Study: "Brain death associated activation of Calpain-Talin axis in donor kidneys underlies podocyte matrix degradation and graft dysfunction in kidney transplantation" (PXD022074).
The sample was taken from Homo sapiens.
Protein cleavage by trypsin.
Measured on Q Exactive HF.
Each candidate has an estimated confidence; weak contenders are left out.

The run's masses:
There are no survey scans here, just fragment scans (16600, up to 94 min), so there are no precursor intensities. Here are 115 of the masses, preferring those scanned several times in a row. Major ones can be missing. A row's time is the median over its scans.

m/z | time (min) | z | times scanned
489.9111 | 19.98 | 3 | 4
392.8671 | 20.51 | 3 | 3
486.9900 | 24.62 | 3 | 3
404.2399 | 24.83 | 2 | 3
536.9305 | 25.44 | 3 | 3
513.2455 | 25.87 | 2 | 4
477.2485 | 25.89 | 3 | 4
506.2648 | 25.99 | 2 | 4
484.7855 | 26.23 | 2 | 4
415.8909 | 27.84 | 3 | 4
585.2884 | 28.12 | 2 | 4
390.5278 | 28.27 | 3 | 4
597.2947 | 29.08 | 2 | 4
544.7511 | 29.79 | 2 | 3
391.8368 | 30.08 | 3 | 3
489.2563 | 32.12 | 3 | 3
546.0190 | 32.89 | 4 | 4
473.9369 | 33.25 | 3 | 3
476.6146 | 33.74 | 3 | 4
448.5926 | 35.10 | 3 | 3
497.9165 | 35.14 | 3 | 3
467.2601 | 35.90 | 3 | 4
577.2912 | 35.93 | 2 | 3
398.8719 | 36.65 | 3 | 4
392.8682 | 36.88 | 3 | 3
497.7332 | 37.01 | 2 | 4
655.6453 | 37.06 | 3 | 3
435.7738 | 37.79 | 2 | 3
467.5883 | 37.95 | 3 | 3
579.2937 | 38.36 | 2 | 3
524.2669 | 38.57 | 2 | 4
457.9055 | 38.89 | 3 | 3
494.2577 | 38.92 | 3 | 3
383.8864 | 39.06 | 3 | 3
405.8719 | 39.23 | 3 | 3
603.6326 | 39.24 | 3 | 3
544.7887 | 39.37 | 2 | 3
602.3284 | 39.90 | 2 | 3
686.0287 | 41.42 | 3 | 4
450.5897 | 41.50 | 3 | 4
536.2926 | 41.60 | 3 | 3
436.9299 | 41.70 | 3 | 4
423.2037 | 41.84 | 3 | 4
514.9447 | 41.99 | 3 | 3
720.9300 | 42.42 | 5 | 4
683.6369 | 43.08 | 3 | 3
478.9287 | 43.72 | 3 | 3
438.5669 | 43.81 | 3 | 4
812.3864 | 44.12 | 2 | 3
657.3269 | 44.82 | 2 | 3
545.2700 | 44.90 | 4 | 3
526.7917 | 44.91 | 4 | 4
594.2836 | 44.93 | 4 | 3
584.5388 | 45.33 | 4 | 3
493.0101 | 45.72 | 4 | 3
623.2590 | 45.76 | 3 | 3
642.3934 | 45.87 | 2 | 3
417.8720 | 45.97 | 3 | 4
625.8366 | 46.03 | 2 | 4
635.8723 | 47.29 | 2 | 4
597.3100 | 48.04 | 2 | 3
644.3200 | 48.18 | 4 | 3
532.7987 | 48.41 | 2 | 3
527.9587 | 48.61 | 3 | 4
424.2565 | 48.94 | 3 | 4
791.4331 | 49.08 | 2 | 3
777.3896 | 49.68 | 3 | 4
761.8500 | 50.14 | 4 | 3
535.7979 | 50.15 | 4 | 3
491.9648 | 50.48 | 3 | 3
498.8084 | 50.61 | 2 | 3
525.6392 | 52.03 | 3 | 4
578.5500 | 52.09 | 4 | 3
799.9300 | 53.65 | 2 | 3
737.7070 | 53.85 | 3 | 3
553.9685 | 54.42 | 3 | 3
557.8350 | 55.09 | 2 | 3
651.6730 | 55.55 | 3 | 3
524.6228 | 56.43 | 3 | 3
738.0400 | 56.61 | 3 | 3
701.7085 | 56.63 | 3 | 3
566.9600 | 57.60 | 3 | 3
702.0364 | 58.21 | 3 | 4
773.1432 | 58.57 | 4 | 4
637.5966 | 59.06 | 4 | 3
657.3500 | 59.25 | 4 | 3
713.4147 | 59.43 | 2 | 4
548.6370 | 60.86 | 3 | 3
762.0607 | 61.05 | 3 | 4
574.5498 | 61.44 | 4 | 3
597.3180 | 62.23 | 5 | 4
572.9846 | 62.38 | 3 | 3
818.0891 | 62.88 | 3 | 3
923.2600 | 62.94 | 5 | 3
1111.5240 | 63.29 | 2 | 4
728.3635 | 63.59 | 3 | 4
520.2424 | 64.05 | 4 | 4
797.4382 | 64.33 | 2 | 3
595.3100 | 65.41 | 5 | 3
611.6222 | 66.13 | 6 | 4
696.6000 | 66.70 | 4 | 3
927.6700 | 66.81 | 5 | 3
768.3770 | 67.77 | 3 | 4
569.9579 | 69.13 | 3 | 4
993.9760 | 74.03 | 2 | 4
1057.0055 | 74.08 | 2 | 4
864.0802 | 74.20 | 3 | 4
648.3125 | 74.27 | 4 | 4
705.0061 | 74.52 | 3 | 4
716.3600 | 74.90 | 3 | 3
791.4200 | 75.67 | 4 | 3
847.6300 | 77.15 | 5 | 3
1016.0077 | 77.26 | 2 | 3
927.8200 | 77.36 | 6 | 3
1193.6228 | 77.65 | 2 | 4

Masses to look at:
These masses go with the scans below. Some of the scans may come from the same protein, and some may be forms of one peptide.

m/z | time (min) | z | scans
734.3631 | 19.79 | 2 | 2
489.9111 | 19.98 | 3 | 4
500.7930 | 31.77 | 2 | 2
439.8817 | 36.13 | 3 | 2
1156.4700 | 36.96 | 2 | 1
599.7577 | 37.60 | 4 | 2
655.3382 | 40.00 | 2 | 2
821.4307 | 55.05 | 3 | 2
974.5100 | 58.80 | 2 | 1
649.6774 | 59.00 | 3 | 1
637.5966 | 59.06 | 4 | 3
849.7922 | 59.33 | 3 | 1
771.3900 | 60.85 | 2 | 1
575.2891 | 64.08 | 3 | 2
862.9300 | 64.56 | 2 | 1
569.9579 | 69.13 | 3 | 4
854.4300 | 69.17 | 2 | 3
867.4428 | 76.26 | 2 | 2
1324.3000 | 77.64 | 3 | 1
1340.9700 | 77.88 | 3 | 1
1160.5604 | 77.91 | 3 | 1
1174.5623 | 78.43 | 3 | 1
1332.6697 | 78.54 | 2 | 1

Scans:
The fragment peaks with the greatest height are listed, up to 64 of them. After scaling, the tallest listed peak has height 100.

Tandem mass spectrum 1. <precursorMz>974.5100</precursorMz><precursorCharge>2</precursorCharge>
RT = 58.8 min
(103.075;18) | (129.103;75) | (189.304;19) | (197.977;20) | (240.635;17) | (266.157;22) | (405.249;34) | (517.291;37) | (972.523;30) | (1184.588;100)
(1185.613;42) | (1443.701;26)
Identified fragments: 517.291: y4+; 972.523: y9+; 1443.701: y13+; 405.249: b3+ +LKY
Candidate sequences:
- LKYVMQPDGIAVDWVGR isolated at M+1 (strong)
Source protein: Low-density lipoprotein receptor-related protein 2 (LRP2, P98164)

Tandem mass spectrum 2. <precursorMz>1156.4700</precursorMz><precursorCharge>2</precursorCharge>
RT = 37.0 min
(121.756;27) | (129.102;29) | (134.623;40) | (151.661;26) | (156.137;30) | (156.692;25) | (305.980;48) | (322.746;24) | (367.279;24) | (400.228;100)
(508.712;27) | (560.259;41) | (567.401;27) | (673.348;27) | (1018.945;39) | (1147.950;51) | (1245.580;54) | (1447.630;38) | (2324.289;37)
Identified fragments: 400.228: y3+ +PQR; 560.259: y4+ +C(cam); 673.348: y5+ +L; 1245.580: y11+; 1447.630: y13+ +SD
Candidate sequences:
- C(cam)DGQKDC(cam)SDGSDELALC(cam)PQR isolated at M+1 (weak)
- C(cam)DGQ(deam)KDC(cam)SDGSDELALC(cam)PQR (very weak)
Deamidation and a 13C precursor both add about 1 Da.
Source protein: Low-density lipoprotein receptor-related protein 2 (LRP2, P98164)

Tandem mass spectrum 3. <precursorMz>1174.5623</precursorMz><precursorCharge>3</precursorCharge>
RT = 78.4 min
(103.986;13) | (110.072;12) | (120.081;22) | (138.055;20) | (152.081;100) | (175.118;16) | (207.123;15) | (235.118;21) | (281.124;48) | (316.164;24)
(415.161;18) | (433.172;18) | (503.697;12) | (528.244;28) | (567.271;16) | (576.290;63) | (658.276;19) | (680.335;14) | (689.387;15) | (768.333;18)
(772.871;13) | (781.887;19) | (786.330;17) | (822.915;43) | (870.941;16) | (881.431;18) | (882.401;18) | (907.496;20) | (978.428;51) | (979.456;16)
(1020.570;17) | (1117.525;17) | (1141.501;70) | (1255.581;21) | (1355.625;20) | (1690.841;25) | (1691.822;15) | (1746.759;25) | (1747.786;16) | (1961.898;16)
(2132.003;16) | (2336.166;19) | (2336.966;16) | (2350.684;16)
Identified fragments: none
Candidate sequences: no reliable match

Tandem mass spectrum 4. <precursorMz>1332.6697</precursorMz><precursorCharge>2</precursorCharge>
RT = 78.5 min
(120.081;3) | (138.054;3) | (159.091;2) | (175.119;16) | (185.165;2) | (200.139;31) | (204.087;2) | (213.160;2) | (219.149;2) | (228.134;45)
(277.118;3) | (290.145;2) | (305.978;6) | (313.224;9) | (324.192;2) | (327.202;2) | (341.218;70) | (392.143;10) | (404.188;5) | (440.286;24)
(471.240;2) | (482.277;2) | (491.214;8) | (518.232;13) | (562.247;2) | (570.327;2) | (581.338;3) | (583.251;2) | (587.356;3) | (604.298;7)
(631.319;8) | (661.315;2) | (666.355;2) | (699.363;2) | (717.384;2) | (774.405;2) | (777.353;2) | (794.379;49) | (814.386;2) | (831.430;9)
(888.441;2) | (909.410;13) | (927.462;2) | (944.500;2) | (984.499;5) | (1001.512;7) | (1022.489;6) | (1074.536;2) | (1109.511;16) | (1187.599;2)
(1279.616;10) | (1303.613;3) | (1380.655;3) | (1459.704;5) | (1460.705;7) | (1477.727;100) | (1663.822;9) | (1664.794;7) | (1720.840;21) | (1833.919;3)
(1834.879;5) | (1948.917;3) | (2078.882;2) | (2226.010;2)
Identified fragments: 175.119: y1+ +R; 290.145: y2+ +D; 404.188: y3+ +N; 518.232: y4+ +N; 631.319: y5+ +L; 794.379: y6+ +Y; 909.410: y7+ +D; 1022.489: y8+ +I; 1109.511: y9+ +S; 1279.616: y11+ +GL; 1380.655: y12+ +T; 1477.727: y13+ +P; 1663.822: y14+ +W; 1720.840: y15+ +G; 1833.919: y16+ +L; 1948.917: y17+ +D; 228.134: b2+ +NI; 341.218: b3+ +L; 440.286: b4+ +V; 587.356: b5+ +F; 831.430: b7+ +ED; 944.500: b8+ +L; 1001.512: b9+ +G; 1187.599: b10+ +W; 777.353: y6-NH3+; 1459.704: y13-H2O+; 1460.705: y13-NH3+; 324.192: b3-NH3+; 570.327: b5-NH3+; 699.363: b6-NH3+; 814.386: b7-NH3+; 984.499: b9-NH3+; 200.139: a2+; 313.224: a3+; 185.165: LV-CO internal; 213.160: LV internal; 277.118: FE internal; 392.143: FED internal; 491.214: VFED internal; 120.081: immonium F; 159.091: immonium W
Candidate sequences:
- NILVFEDLGWPTGLSIDYLNNDR (very strong)
Source protein: Low-density lipoprotein receptor-related protein 2 (LRP2, P98164)

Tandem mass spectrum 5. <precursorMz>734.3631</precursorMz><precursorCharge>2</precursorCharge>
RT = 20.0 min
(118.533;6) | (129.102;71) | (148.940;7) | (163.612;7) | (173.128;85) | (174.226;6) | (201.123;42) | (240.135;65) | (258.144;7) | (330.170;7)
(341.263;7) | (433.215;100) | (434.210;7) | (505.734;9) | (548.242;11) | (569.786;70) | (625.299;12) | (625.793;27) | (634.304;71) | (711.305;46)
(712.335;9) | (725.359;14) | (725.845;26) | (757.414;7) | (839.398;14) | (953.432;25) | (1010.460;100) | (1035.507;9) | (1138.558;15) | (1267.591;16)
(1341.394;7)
Identified fragments: 433.215: y4+; 548.242: y5+ +D; 711.305: y6+ +Y; 839.398: y7+ +K; 953.432: y8+ +N; 1010.460: y9+ +G; 505.734: y9++; 1138.558: y10+ +K; 569.786: y10++; 1267.591: y11+ +E; 634.304: y11++; 201.123: b2+ +TV; 330.170: b3+ +E; 757.414: b7+; 1035.507: b9+ +YD; 625.299: y11-H2O++; 625.793: y11-NH3++; 173.128: a2+; 725.359: precursor-H2O++; 725.845: precursor-NH3++; 240.135: EK-H2O internal; 258.144: EK internal
Candidate sequences:
- TVEKGNKYDGSNR (very strong)
Source protein: Low-density lipoprotein receptor-related protein 2 (LRP2, P98164)

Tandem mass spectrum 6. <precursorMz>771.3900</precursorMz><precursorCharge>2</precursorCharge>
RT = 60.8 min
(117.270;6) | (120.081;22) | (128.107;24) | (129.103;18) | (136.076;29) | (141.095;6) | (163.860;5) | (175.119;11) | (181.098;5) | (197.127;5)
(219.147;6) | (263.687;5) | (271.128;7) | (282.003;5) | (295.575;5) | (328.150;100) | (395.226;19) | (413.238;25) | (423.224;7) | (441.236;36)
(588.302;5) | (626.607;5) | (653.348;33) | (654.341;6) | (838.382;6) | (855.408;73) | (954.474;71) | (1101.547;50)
Identified fragments: 175.119: y1+ +R; 653.348: y6+; 855.408: y8+ +SD; 954.474: y9+ +V; 1101.547: y10+ +F; 271.128: b2+ +(ac)-LD; 328.150: b3+ +G; 441.236: b4+ +L; 588.302: b5+ +F; 838.382: y8-NH3+; 423.224: b4-H2O+; 128.107: a1+; 413.238: a4+; 120.081: immonium F
Candidate sequences:
- (ac)-LDGLFVSDLNGGHR (strong)
Source protein: Low-density lipoprotein receptor-related protein 2 (LRP2, P98164)

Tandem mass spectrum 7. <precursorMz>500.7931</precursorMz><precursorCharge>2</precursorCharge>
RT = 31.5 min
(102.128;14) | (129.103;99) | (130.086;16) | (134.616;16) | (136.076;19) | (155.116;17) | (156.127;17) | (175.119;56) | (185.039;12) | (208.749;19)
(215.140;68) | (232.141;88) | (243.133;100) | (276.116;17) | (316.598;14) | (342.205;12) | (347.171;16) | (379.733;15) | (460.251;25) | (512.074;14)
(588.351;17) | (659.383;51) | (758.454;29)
Identified fragments: 175.119: y1+ +R; 232.141: y2+ +G; 347.171: y3+ +D; 460.251: y4+ +L; 588.351: y5+ +K; 659.383: y6+ +A; 758.454: y7+ +V; 379.733: y7++; 243.133: b2+ +IE; 342.205: b3+ +V; 215.140: a2+
Candidate sequences:
- IEVAKLDGR (very strong)
Source protein: Low-density lipoprotein receptor-related protein 2 (LRP2, P98164)

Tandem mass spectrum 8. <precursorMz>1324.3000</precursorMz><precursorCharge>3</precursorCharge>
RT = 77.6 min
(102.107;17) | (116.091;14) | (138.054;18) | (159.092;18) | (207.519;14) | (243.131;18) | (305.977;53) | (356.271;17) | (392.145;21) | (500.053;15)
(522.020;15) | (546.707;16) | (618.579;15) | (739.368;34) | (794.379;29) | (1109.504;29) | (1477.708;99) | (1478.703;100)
Identified fragments: 794.379: y6+; 1109.504: y9+ +SID; 1477.708: y13+; 739.368: y13++; 243.131: b2+ +IE; 159.092: immonium W; 1478.703: y13+ M+1
Candidate sequences:
- IESAWM(ox)NGEDRNILVFEDLGWPTGLSIDYLNNDR isolated at M+2 (very weak)
- IESAWM(ox)N(deam)GEDRNILVFEDLGWPTGLSIDYLNNDR isolated at M+1 (very weak)
- IESAWM(ox)NGEDRN(deam)ILVFEDLGWPTGLSIDYLNNDR isolated at M+1 (very weak)
Deamidation and a 13C precursor both add about 1 Da.
Source protein: Low-density lipoprotein receptor-related protein 2 (LRP2, P98164), if the peptide is right

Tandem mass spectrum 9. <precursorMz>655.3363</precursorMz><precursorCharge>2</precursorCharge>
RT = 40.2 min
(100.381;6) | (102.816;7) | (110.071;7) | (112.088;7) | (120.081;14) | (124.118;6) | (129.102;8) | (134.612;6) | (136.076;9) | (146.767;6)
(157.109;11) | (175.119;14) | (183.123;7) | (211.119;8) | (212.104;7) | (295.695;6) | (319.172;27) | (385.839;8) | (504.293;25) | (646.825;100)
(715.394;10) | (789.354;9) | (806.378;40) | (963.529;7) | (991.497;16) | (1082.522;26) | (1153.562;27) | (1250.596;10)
Identified fragments: 175.119: y1+ +R; 319.172: y3+ +SG; 806.378: y7+; 1082.522: y9+ +YI; 1153.562: y10+ +A; 504.293: b4+; 715.394: b6+ +PN; 991.497: b8+ +FE; 157.109: y1-H2O+; 789.354: y7-NH3+; 211.119: b2-NH3+; 646.825: precursor-NH3++; 212.104: PN internal; 112.088: immonium R-NH3; 120.081: immonium F; 136.076: immonium Y
Candidate sequences:
- RAYIPNFESGR (very strong)
Source protein: Low-density lipoprotein receptor-related protein 2 (LRP2, P98164)

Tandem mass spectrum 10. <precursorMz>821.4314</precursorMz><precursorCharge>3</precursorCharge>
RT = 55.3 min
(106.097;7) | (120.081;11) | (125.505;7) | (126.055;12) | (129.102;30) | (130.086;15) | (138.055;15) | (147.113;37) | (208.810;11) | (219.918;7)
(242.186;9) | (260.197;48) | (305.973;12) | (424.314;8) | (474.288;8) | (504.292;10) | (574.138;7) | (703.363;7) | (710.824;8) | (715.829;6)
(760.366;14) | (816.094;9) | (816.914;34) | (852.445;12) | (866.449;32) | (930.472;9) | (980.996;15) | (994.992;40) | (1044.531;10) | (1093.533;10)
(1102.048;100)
Identified fragments: 147.113: y1+ +K; 260.197: y2+ +L; 474.288: y4+ +VD; 504.292: b4+; 703.363: b12++; 760.366: b13++ +N; 816.914: b14++ +L; 866.449: b15++ +V; 930.472: b16++ +Q; 994.992: b17++ +E; 1044.531: b18++ +V; 1102.048: b19++ +D; 129.102: y1-H2O+; 130.086: y1-NH3+; 242.186: y2-H2O+; 1093.533: b19-NH3++; 120.081: immonium F
Candidate sequences:
- RAYIPNFESGRNNLVQEVDLK (very strong)
Source protein: Low-density lipoprotein receptor-related protein 2 (LRP2, P98164)

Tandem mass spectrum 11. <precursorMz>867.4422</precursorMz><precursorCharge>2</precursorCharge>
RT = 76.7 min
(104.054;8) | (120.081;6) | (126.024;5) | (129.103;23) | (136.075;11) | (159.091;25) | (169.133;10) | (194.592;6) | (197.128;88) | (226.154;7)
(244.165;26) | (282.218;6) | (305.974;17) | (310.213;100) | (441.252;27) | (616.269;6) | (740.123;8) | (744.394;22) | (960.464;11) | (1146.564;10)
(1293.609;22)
Identified fragments: 244.165: y2+ +PK; 744.394: y6+; 960.464: y8+ +TD; 1146.564: y9+ +W; 1293.609: y10+ +F; 197.128: b2+ +(+26)-LG; 310.213: b3+ +L; 441.252: b4+ +M; 129.103: y1-H2O+; 226.154: y2-H2O+; 169.133: a2+; 282.218: a3+; 104.054: immonium M; 120.081: immonium F; 159.091: immonium W
Candidate sequences:
- (+26)-LGLMFWTDWGKEPK (strong)
Source protein: Low-density lipoprotein receptor-related protein 2 (LRP2, P98164)

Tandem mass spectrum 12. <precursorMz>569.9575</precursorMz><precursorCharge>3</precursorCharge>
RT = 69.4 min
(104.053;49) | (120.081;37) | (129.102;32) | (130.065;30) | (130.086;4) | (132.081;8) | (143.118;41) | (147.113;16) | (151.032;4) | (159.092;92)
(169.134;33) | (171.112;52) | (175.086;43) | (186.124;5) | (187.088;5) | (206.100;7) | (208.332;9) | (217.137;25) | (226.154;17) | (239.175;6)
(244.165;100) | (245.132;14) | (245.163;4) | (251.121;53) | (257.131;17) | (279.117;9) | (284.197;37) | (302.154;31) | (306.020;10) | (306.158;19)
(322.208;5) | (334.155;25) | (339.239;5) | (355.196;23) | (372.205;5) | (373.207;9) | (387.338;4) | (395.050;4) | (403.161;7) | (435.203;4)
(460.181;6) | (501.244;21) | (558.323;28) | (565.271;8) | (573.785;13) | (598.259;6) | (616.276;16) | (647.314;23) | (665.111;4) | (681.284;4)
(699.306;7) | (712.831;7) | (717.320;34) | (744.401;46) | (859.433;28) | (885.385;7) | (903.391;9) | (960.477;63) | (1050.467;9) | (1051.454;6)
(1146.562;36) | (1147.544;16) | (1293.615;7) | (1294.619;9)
Compared with scan 11, this peptide measures about 26.02 Da lighter. Recurring here: that scan's y2+, y6+, y8+, y9+ and y10+. Moved by the same mass: that scan's b2+ to 171.112, b3+ to 284.197.
Identified fragments: 147.113: y1+ +K; 244.165: y2+ +P; 373.207: y3+ +E; 558.323: y5+ +GK; 744.401: y6+ +W; 859.433: y7+ +D; 960.477: y8+ +T; 1146.562: y9+ +W; 573.785: y9++; 1293.615: y10+ +F; 647.314: y10++; 712.831: y11++ +M; 171.112: b2+ +LG; 284.197: b3+ +L; 129.102: y1-H2O+; 130.086: y1-NH3+; 226.154: y2-H2O+; 355.196: y3-H2O+; 565.271: y9-NH3++; 143.118: a2+; 186.124: GK internal; 217.137: LM-CO internal; 245.132: LM internal; 251.121: MF-CO internal; 279.117: MF internal; 302.154: GLM internal; 306.158: FW-CO internal; 334.155: FW internal; 372.205: WGK internal; 403.161: WTD internal; 435.203: FWT internal; 460.181: TDWG internal; 501.244: WGKE internal; 104.053: immonium M; 120.081: immonium F; 159.092: immonium W; 1294.619: y10+ M+1
Candidate sequences:
- LGLMFWTDWGKEPK (very strong)
Source protein: Low-density lipoprotein receptor-related protein 2 (LRP2, P98164)

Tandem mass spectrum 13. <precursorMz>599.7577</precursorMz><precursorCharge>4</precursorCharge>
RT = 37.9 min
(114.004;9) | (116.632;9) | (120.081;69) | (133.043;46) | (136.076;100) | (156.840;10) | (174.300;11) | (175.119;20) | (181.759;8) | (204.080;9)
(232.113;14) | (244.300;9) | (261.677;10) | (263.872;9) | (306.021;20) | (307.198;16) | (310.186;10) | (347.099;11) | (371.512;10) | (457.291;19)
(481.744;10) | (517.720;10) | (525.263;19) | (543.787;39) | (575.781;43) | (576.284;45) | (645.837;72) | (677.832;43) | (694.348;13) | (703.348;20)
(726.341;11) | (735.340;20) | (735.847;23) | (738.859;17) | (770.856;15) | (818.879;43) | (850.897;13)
Identified fragments: 175.119: y1+ +R; 457.291: y4+ +PGK; 307.198: y5++ +R; 481.744: y8++ +M(ox)SD; 525.263: y9++ +S; 575.781: y10++ +T; 677.832: y12++ +GF; 735.340: y13++ +D; 770.856: y14++ +A; 543.787: y10-CH4SO++; 703.348: y13-CH4SO++; 726.341: y13-H2O++; 738.859: y14-CH4SO++; 347.099: C(cam)AD internal; 120.081: immonium F; 133.043: immonium C(cam); 136.076: immonium Y; 576.284: y10++ M+1; 735.847: y13++ M+1
Candidate sequences:
- GSYEC(cam)VC(cam)ADGFTSM(ox)SDRPGKR (strong)
Source protein: Low-density lipoprotein receptor-related protein 2 (LRP2, P98164)

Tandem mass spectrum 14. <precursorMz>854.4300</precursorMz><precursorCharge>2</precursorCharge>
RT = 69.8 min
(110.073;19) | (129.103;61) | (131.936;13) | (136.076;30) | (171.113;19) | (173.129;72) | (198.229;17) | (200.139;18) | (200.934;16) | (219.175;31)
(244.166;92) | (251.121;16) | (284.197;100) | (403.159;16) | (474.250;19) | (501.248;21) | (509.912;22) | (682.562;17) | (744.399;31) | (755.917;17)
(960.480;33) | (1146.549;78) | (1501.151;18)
Same neutral mass as scan 12, at another charge and at about the same time. The peaks in common include scan 12's b2+, b3+, y2+, y6+, y8+ and y9+.
Identified fragments: 244.166: y2+ +PK; 744.399: y6+; 960.480: y8+ +TD; 1146.549: y9+ +W; 171.113: b2+ +LG; 284.197: b3+ +L; 129.103: y1-H2O+; 403.159: WTD internal; 501.248: WGKE internal
Candidate sequences:
- LGLMFWTDWGKEPK (strong)
Source protein: Low-density lipoprotein receptor-related protein 2 (LRP2, P98164)

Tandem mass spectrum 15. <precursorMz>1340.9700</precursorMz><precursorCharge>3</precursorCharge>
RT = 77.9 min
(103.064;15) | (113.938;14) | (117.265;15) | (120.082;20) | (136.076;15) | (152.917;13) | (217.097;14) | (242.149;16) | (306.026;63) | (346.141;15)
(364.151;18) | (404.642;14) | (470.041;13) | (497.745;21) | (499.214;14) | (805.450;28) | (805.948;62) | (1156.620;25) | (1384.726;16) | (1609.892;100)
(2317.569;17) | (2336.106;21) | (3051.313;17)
Identified fragments: 1156.620: y10+; 1384.726: y12+ +DI; 1609.892: y14+ +PK; 805.450: y14++; 364.151: b3+ +FSE; 217.097: b2-H2O+; 346.141: b3-H2O+; 242.149: LQ internal; 120.082: immonium F; 136.076: immonium Y; 805.948: y14++ M+1
Candidate sequences:
- FSEYLQDEEYIQAVDYDWDPKDIGLSVVYYTVR isolated at M+2 (weak)
Source protein: Low-density lipoprotein receptor-related protein 2 (LRP2, P98164), if the peptide is right

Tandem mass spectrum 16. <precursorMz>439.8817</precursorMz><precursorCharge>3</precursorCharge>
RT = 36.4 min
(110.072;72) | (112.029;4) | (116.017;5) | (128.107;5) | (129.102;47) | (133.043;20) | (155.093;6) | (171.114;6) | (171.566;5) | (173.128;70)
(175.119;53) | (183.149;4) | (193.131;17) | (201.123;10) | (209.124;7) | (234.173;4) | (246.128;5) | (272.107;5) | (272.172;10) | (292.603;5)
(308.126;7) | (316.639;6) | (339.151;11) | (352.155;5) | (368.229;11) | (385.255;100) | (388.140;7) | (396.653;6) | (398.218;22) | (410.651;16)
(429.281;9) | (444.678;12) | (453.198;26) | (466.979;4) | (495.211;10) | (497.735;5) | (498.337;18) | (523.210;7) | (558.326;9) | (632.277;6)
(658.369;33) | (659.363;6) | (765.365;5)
Identified fragments: 175.119: y1+ +R; 385.255: y3+ +PL; 193.131: y3++; 498.337: y4+ +I; 658.369: y5+ +C(cam); 398.218: y6++ +H; 272.107: b2+ +C(pyrocam)K; 523.210: b4+ +NH; 410.651: b6++ +HC(cam); 368.229: y3-NH3+; 116.017: a1+; 495.211: a4+; 110.072: immonium H; 133.043: immonium C(cam)
Candidate sequences:
- C(pyrocam)KNHHC(cam)IPLR (moderate)
Source protein: Low-density lipoprotein receptor-related protein 2 (LRP2, P98164), if the peptide is right

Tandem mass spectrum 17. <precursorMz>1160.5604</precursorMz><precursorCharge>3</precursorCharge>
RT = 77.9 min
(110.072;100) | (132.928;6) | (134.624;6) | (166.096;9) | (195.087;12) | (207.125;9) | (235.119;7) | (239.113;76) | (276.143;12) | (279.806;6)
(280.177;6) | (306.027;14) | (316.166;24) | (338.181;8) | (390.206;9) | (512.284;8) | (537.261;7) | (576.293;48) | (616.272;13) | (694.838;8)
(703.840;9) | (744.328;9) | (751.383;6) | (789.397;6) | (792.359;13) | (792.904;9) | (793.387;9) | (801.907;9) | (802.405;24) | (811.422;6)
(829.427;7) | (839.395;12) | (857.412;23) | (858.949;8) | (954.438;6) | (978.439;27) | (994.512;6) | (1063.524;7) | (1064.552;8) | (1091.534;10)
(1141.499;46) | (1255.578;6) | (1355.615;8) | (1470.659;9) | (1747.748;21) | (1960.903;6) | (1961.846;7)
Identified fragments: 390.206: y3+ +NTR; 576.293: y4+ +W; 792.359: y6+ +TD; 978.439: y7+ +W; 1141.499: y8+ +Y; 1355.615: y10+ +TI; 1470.659: y11+ +D; 1960.903: y15+; 239.113: b2+ +HT; 338.181: b3+ +V; 616.272: b5+ +YD; 744.328: b7+ +GA; 857.412: b8+ +L; 1091.534: b10+ +PH; 703.840: b13++ +PFA; 839.395: b8-H2O+; 537.261: b10-H2O++; 694.838: b13-H2O++; 751.383: b14-H2O++; 801.907: b15-H2O++; 1063.524: a10+; 207.125: PH-CO internal; 235.119: PH internal; 316.166: PFA internal; 110.072: immonium H
Candidate sequences:
- HTVYDGALPHPFAITIFEDTIYWTDWNTR (very strong)
Source protein: Low-density lipoprotein receptor-related protein 2 (LRP2, P98164)

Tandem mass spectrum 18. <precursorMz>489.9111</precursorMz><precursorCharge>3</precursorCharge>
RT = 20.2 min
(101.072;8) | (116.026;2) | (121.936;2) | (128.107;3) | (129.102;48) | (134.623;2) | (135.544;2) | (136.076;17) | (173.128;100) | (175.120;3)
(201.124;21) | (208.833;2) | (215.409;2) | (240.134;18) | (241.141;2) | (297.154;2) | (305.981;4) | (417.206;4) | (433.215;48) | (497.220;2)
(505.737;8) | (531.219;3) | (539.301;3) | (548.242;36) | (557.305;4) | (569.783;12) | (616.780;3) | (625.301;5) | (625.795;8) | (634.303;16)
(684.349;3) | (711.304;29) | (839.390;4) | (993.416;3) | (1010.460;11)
Same neutral mass as scan 5, at another charge and at about the same time. The peaks in common include that scan's y4+, y5+, y6+, y7+, y9+, y9++, y10++ and y11++.
Identified fragments: 175.120: y1+ +R; 433.215: y4+ +GSN; 548.242: y5+ +D; 711.304: y6+ +Y; 839.390: y7+ +K; 1010.460: y9+ +GN; 505.737: y9++; 569.783: y10++ +K; 634.303: y11++ +E; 201.124: b2+ +TV; 531.219: y5-NH3+; 497.220: y9-NH3++; 625.301: y11-H2O++; 625.795: y11-NH3++; 173.128: a2+; 136.076: immonium Y
Candidate sequences:
- TVEKGNKYDGSNR (very strong)
Source protein: Low-density lipoprotein receptor-related protein 2 (LRP2, P98164)

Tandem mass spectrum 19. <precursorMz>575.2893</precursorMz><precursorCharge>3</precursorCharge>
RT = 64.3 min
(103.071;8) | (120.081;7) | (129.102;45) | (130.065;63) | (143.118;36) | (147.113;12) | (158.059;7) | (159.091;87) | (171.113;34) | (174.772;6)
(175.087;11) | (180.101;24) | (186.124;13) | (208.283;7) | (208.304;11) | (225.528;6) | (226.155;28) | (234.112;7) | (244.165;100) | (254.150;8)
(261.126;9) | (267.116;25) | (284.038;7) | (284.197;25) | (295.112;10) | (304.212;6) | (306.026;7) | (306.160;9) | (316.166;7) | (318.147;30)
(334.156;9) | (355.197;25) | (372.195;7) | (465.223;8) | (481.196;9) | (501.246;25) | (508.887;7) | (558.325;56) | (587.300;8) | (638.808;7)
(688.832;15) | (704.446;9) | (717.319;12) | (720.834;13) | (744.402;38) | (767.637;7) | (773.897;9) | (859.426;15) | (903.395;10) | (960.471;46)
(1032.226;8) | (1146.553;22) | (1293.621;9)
Against scan 12, this peptide measures about 16.00 Da heavier. The peaks in common include that scan's y1+, y2+, y5+, y6+, y7+, y8+, y9+ and y10+. Moved by the same mass, divided by the ion's charge: that scan's y11++ to 720.834.
Identified fragments: 147.113: y1+ +K; 244.165: y2+ +P; 558.325: y5+ +GKE; 744.402: y6+ +W; 859.426: y7+ +D; 960.471: y8+ +T; 1146.553: y9+ +W; 1293.621: y10+ +F; 720.834: y11++ +M(ox); 171.113: b2+ +LG; 284.197: b3+ +L; 129.102: y1-H2O+; 226.155: y2-H2O+; 355.197: y3-H2O+; 638.808: y10-NH3++; 688.832: y11-CH4SO++; 143.118: a2+; 186.124: GK internal; 261.126: LM(ox) internal; 267.116: M(ox)F-CO internal; 295.112: M(ox)F internal; 306.160: FW-CO internal; 318.147: GLM(ox) internal; 334.156: FW internal; 501.246: WGKE internal; 120.081: immonium F; 159.091: immonium W
Candidate sequences:
- LGLM(ox)FWTDWGKEPK (very strong)
Source protein: Low-density lipoprotein receptor-related protein 2 (LRP2, P98164)

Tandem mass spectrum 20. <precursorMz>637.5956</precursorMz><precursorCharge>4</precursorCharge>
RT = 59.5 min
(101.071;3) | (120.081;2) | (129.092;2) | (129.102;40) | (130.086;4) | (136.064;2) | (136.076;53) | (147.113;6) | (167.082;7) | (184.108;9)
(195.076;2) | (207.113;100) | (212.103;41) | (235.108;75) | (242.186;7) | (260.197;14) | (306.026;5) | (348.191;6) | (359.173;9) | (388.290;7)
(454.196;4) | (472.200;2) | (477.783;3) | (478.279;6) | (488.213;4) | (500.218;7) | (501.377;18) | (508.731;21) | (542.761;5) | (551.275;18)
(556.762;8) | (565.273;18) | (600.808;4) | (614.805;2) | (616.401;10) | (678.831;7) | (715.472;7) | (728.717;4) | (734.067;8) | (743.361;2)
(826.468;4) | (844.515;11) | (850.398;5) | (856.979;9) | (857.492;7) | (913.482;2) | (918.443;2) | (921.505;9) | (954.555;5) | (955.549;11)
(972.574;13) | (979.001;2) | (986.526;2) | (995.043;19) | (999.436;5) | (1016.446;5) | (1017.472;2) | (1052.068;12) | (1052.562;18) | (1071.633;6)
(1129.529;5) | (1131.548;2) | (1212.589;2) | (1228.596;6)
Identified fragments: 147.113: y1+ +K; 260.197: y2+ +L; 388.290: y3+ +K; 501.377: y4+ +L; 616.401: y5+ +D; 715.472: y6+ +V; 844.515: y7+ +E; 972.574: y8+ +Q; 1071.633: y9+ +V; 856.979: y15++; 921.505: y16++ +E; 995.043: y17++ +F; 1052.068: y18++ +N; 734.067: y19+++ +P; 235.108: b2+ +AY; 348.191: b3+ +I; 129.102: y1-H2O+; 130.086: y1-NH3+; 242.186: y2-H2O+; 954.555: y8-H2O+; 955.549: y8-NH3+; 477.783: y8-H2O++; 478.279: y8-NH3++; 986.526: y17-NH3++; 207.113: a2+; 184.108: PN-CO internal; 212.103: PN internal; 359.173: PNF internal; 472.200: QEVD internal; 488.213: PNFE internal; 101.071: immonium Q; 120.081: immonium F; 136.076: immonium Y; 1052.562: y18++ M+1
Candidate sequences:
- AYIPNFESGRNNLVQEVDLKLK (very strong)
Source protein: Low-density lipoprotein receptor-related protein 2 (LRP2, P98164)

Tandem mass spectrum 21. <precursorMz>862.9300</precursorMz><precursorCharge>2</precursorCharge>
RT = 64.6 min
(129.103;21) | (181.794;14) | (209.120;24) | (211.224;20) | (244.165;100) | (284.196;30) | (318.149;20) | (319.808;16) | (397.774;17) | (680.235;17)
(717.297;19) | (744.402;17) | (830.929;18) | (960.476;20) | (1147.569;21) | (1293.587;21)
Identified fragments: 244.165: y2+ +PK; 744.402: y6+; 960.476: y8+ +TD; 284.196: b3+ +LGL; 129.103: y1-H2O+; 318.149: GLM(ox) internal
Candidate sequences:
- LGLM(ox)FWTDWGKEPK isolated at M+1 (strong)
- LGLMFW(ox)TDWGKEPK isolated at M+1 (very weak)
Localization is not certain.
Source protein: Low-density lipoprotein receptor-related protein 2 (LRP2, P98164)

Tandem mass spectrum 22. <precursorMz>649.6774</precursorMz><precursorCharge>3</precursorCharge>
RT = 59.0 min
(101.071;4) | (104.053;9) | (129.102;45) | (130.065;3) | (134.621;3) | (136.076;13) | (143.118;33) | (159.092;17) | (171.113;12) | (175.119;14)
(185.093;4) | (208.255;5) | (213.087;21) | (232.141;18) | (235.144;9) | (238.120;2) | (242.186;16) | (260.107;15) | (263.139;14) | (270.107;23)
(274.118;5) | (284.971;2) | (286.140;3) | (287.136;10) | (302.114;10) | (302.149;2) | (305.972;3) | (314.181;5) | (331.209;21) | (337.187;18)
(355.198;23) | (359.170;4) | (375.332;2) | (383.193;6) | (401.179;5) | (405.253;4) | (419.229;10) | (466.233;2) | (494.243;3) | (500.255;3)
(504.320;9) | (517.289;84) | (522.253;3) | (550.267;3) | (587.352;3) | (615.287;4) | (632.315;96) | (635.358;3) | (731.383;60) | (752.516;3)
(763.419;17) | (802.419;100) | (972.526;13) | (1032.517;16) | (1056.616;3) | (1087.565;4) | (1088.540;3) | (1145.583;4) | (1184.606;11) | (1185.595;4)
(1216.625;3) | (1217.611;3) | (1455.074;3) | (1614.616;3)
Identified fragments: 175.119: y1+ +R; 232.141: y2+ +G; 331.209: y3+ +V; 517.289: y4+ +W; 632.315: y5+ +D; 731.383: y6+ +V; 802.419: y7+ +A; 972.526: y9+ +GI; 1087.565: y10+ +D; 1184.606: y11+ +P; 242.186: b2+ +LK; 405.253: b3+ +Y; 504.320: b4+ +V; 635.358: b5+ +M; 763.419: b6+ +Q; 1032.517: b9+ +PDG; 1216.625: b11+ +IA; 314.181: y3-NH3+; 615.287: y5-NH3+; 143.118: GI-CO internal; 171.113: GI internal; 185.093: PD-CO internal; 213.087: PD internal; 235.144: YV-CO internal; 260.107: MQ internal; 263.139: YV internal; 270.107: PDG internal; 274.118: DW-CO internal; 286.140: DGI internal; 302.114: DW internal; 383.193: PDGI internal; 401.179: VDW internal; 500.255: VDWV internal; 101.071: immonium Q; 104.053: immonium M; 136.076: immonium Y; 159.092: immonium W
Candidate sequences:
- LKYVMQPDGIAVDWVGR (very strong)
Source protein: Low-density lipoprotein receptor-related protein 2 (LRP2, P98164)

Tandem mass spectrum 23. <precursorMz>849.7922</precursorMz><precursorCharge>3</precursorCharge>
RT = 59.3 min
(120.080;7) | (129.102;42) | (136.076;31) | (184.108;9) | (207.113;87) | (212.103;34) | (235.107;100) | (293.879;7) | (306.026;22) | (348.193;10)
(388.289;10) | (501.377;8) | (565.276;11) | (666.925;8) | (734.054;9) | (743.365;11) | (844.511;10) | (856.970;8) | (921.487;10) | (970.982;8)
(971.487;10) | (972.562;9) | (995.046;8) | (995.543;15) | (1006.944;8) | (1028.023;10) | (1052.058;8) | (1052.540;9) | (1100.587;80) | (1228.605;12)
The same neutral mass as scan 20, at another charge and at about the same time. The peaks in common include scan 20's b3+, y3+, y4+, y7+, y8+, y15++, y17++ and y18++.
Identified fragments: 388.289: y3+ +KLK; 501.377: y4+ +L; 844.511: y7+ +EVD; 972.562: y8+ +Q; 856.970: y15++; 995.046: y17++ +FE; 1052.058: y18++ +N; 1100.587: y19++ +P; 235.107: b2+ +AY; 348.193: b3+ +I; 129.102: y1-H2O+; 207.113: a2+; 184.108: PN-CO internal; 212.103: PN internal; 120.080: immonium F; 136.076: immonium Y; 995.543: y17++ M+1
Candidate sequences:
- AYIPNFESGRNNLVQEVDLKLK (strong)
Source protein: Low-density lipoprotein receptor-related protein 2 (LRP2, P98164)

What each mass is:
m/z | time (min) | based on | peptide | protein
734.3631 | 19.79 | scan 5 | TVEKGNKYDGSNR | LRP2
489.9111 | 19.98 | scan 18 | TVEKGNKYDGSNR | LRP2
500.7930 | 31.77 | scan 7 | IEVAKLDGR | LRP2
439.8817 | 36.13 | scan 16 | C(pyrocam)KNHHC(cam)IPLR (uncertain) | LRP2, if the peptide is right
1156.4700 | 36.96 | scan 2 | C(cam)DGQKDC(cam)SDGSDELALC(cam)PQR isolated at M+1 (uncertain) | LRP2
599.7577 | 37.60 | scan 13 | GSYEC(cam)VC(cam)ADGFTSM(ox)SDRPGKR | LRP2
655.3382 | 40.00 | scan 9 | RAYIPNFESGR | LRP2
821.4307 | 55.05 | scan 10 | RAYIPNFESGRNNLVQEVDLK | LRP2
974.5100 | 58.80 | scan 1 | LKYVMQPDGIAVDWVGR isolated at M+1 | LRP2
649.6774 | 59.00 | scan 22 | LKYVMQPDGIAVDWVGR | LRP2
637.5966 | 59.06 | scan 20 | AYIPNFESGRNNLVQEVDLKLK | LRP2
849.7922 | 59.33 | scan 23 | AYIPNFESGRNNLVQEVDLKLK | LRP2
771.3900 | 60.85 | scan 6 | (ac)-LDGLFVSDLNGGHR | LRP2
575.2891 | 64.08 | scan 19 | LGLM(ox)FWTDWGKEPK | LRP2
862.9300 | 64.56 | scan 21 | LGLM(ox)FWTDWGKEPK isolated at M+1 (site uncertain) | LRP2
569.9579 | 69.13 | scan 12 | LGLMFWTDWGKEPK | LRP2
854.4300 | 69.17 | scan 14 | LGLMFWTDWGKEPK | LRP2
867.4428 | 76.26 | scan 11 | (+26)-LGLMFWTDWGKEPK | LRP2
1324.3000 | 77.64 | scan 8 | IESAWM(ox)NGEDRNILVFEDLGWPTGLSIDYLNNDR isolated at M+2 (only a guess) | LRP2, if the peptide is right
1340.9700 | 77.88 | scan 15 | FSEYLQDEEYIQAVDYDWDPKDIGLSVVYYTVR isolated at M+2 (uncertain) | LRP2, if the peptide is right
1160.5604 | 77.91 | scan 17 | HTVYDGALPHPFAITIFEDTIYWTDWNTR | LRP2
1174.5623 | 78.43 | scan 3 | unassigned | -
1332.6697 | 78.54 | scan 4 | NILVFEDLGWPTGLSIDYLNNDR | LRP2

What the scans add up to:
- Scans 1, 2, 4, 5, 6, 7, 9, 10, 11, 12, 13, 14, 17, 18, 19, 20, 21, 22 and 23: 12 peptides of Low-density lipoprotein receptor-related protein 2 (LRP2, P98164). These scans cover residues 3291-3304, 3400-3441, 3532-3551, 4026-4046, 4117-4154, 4166-4174, 4196-4209 and 4221-4243 of its 4655 residues. Scans 8, 15 and 16 may belong here too.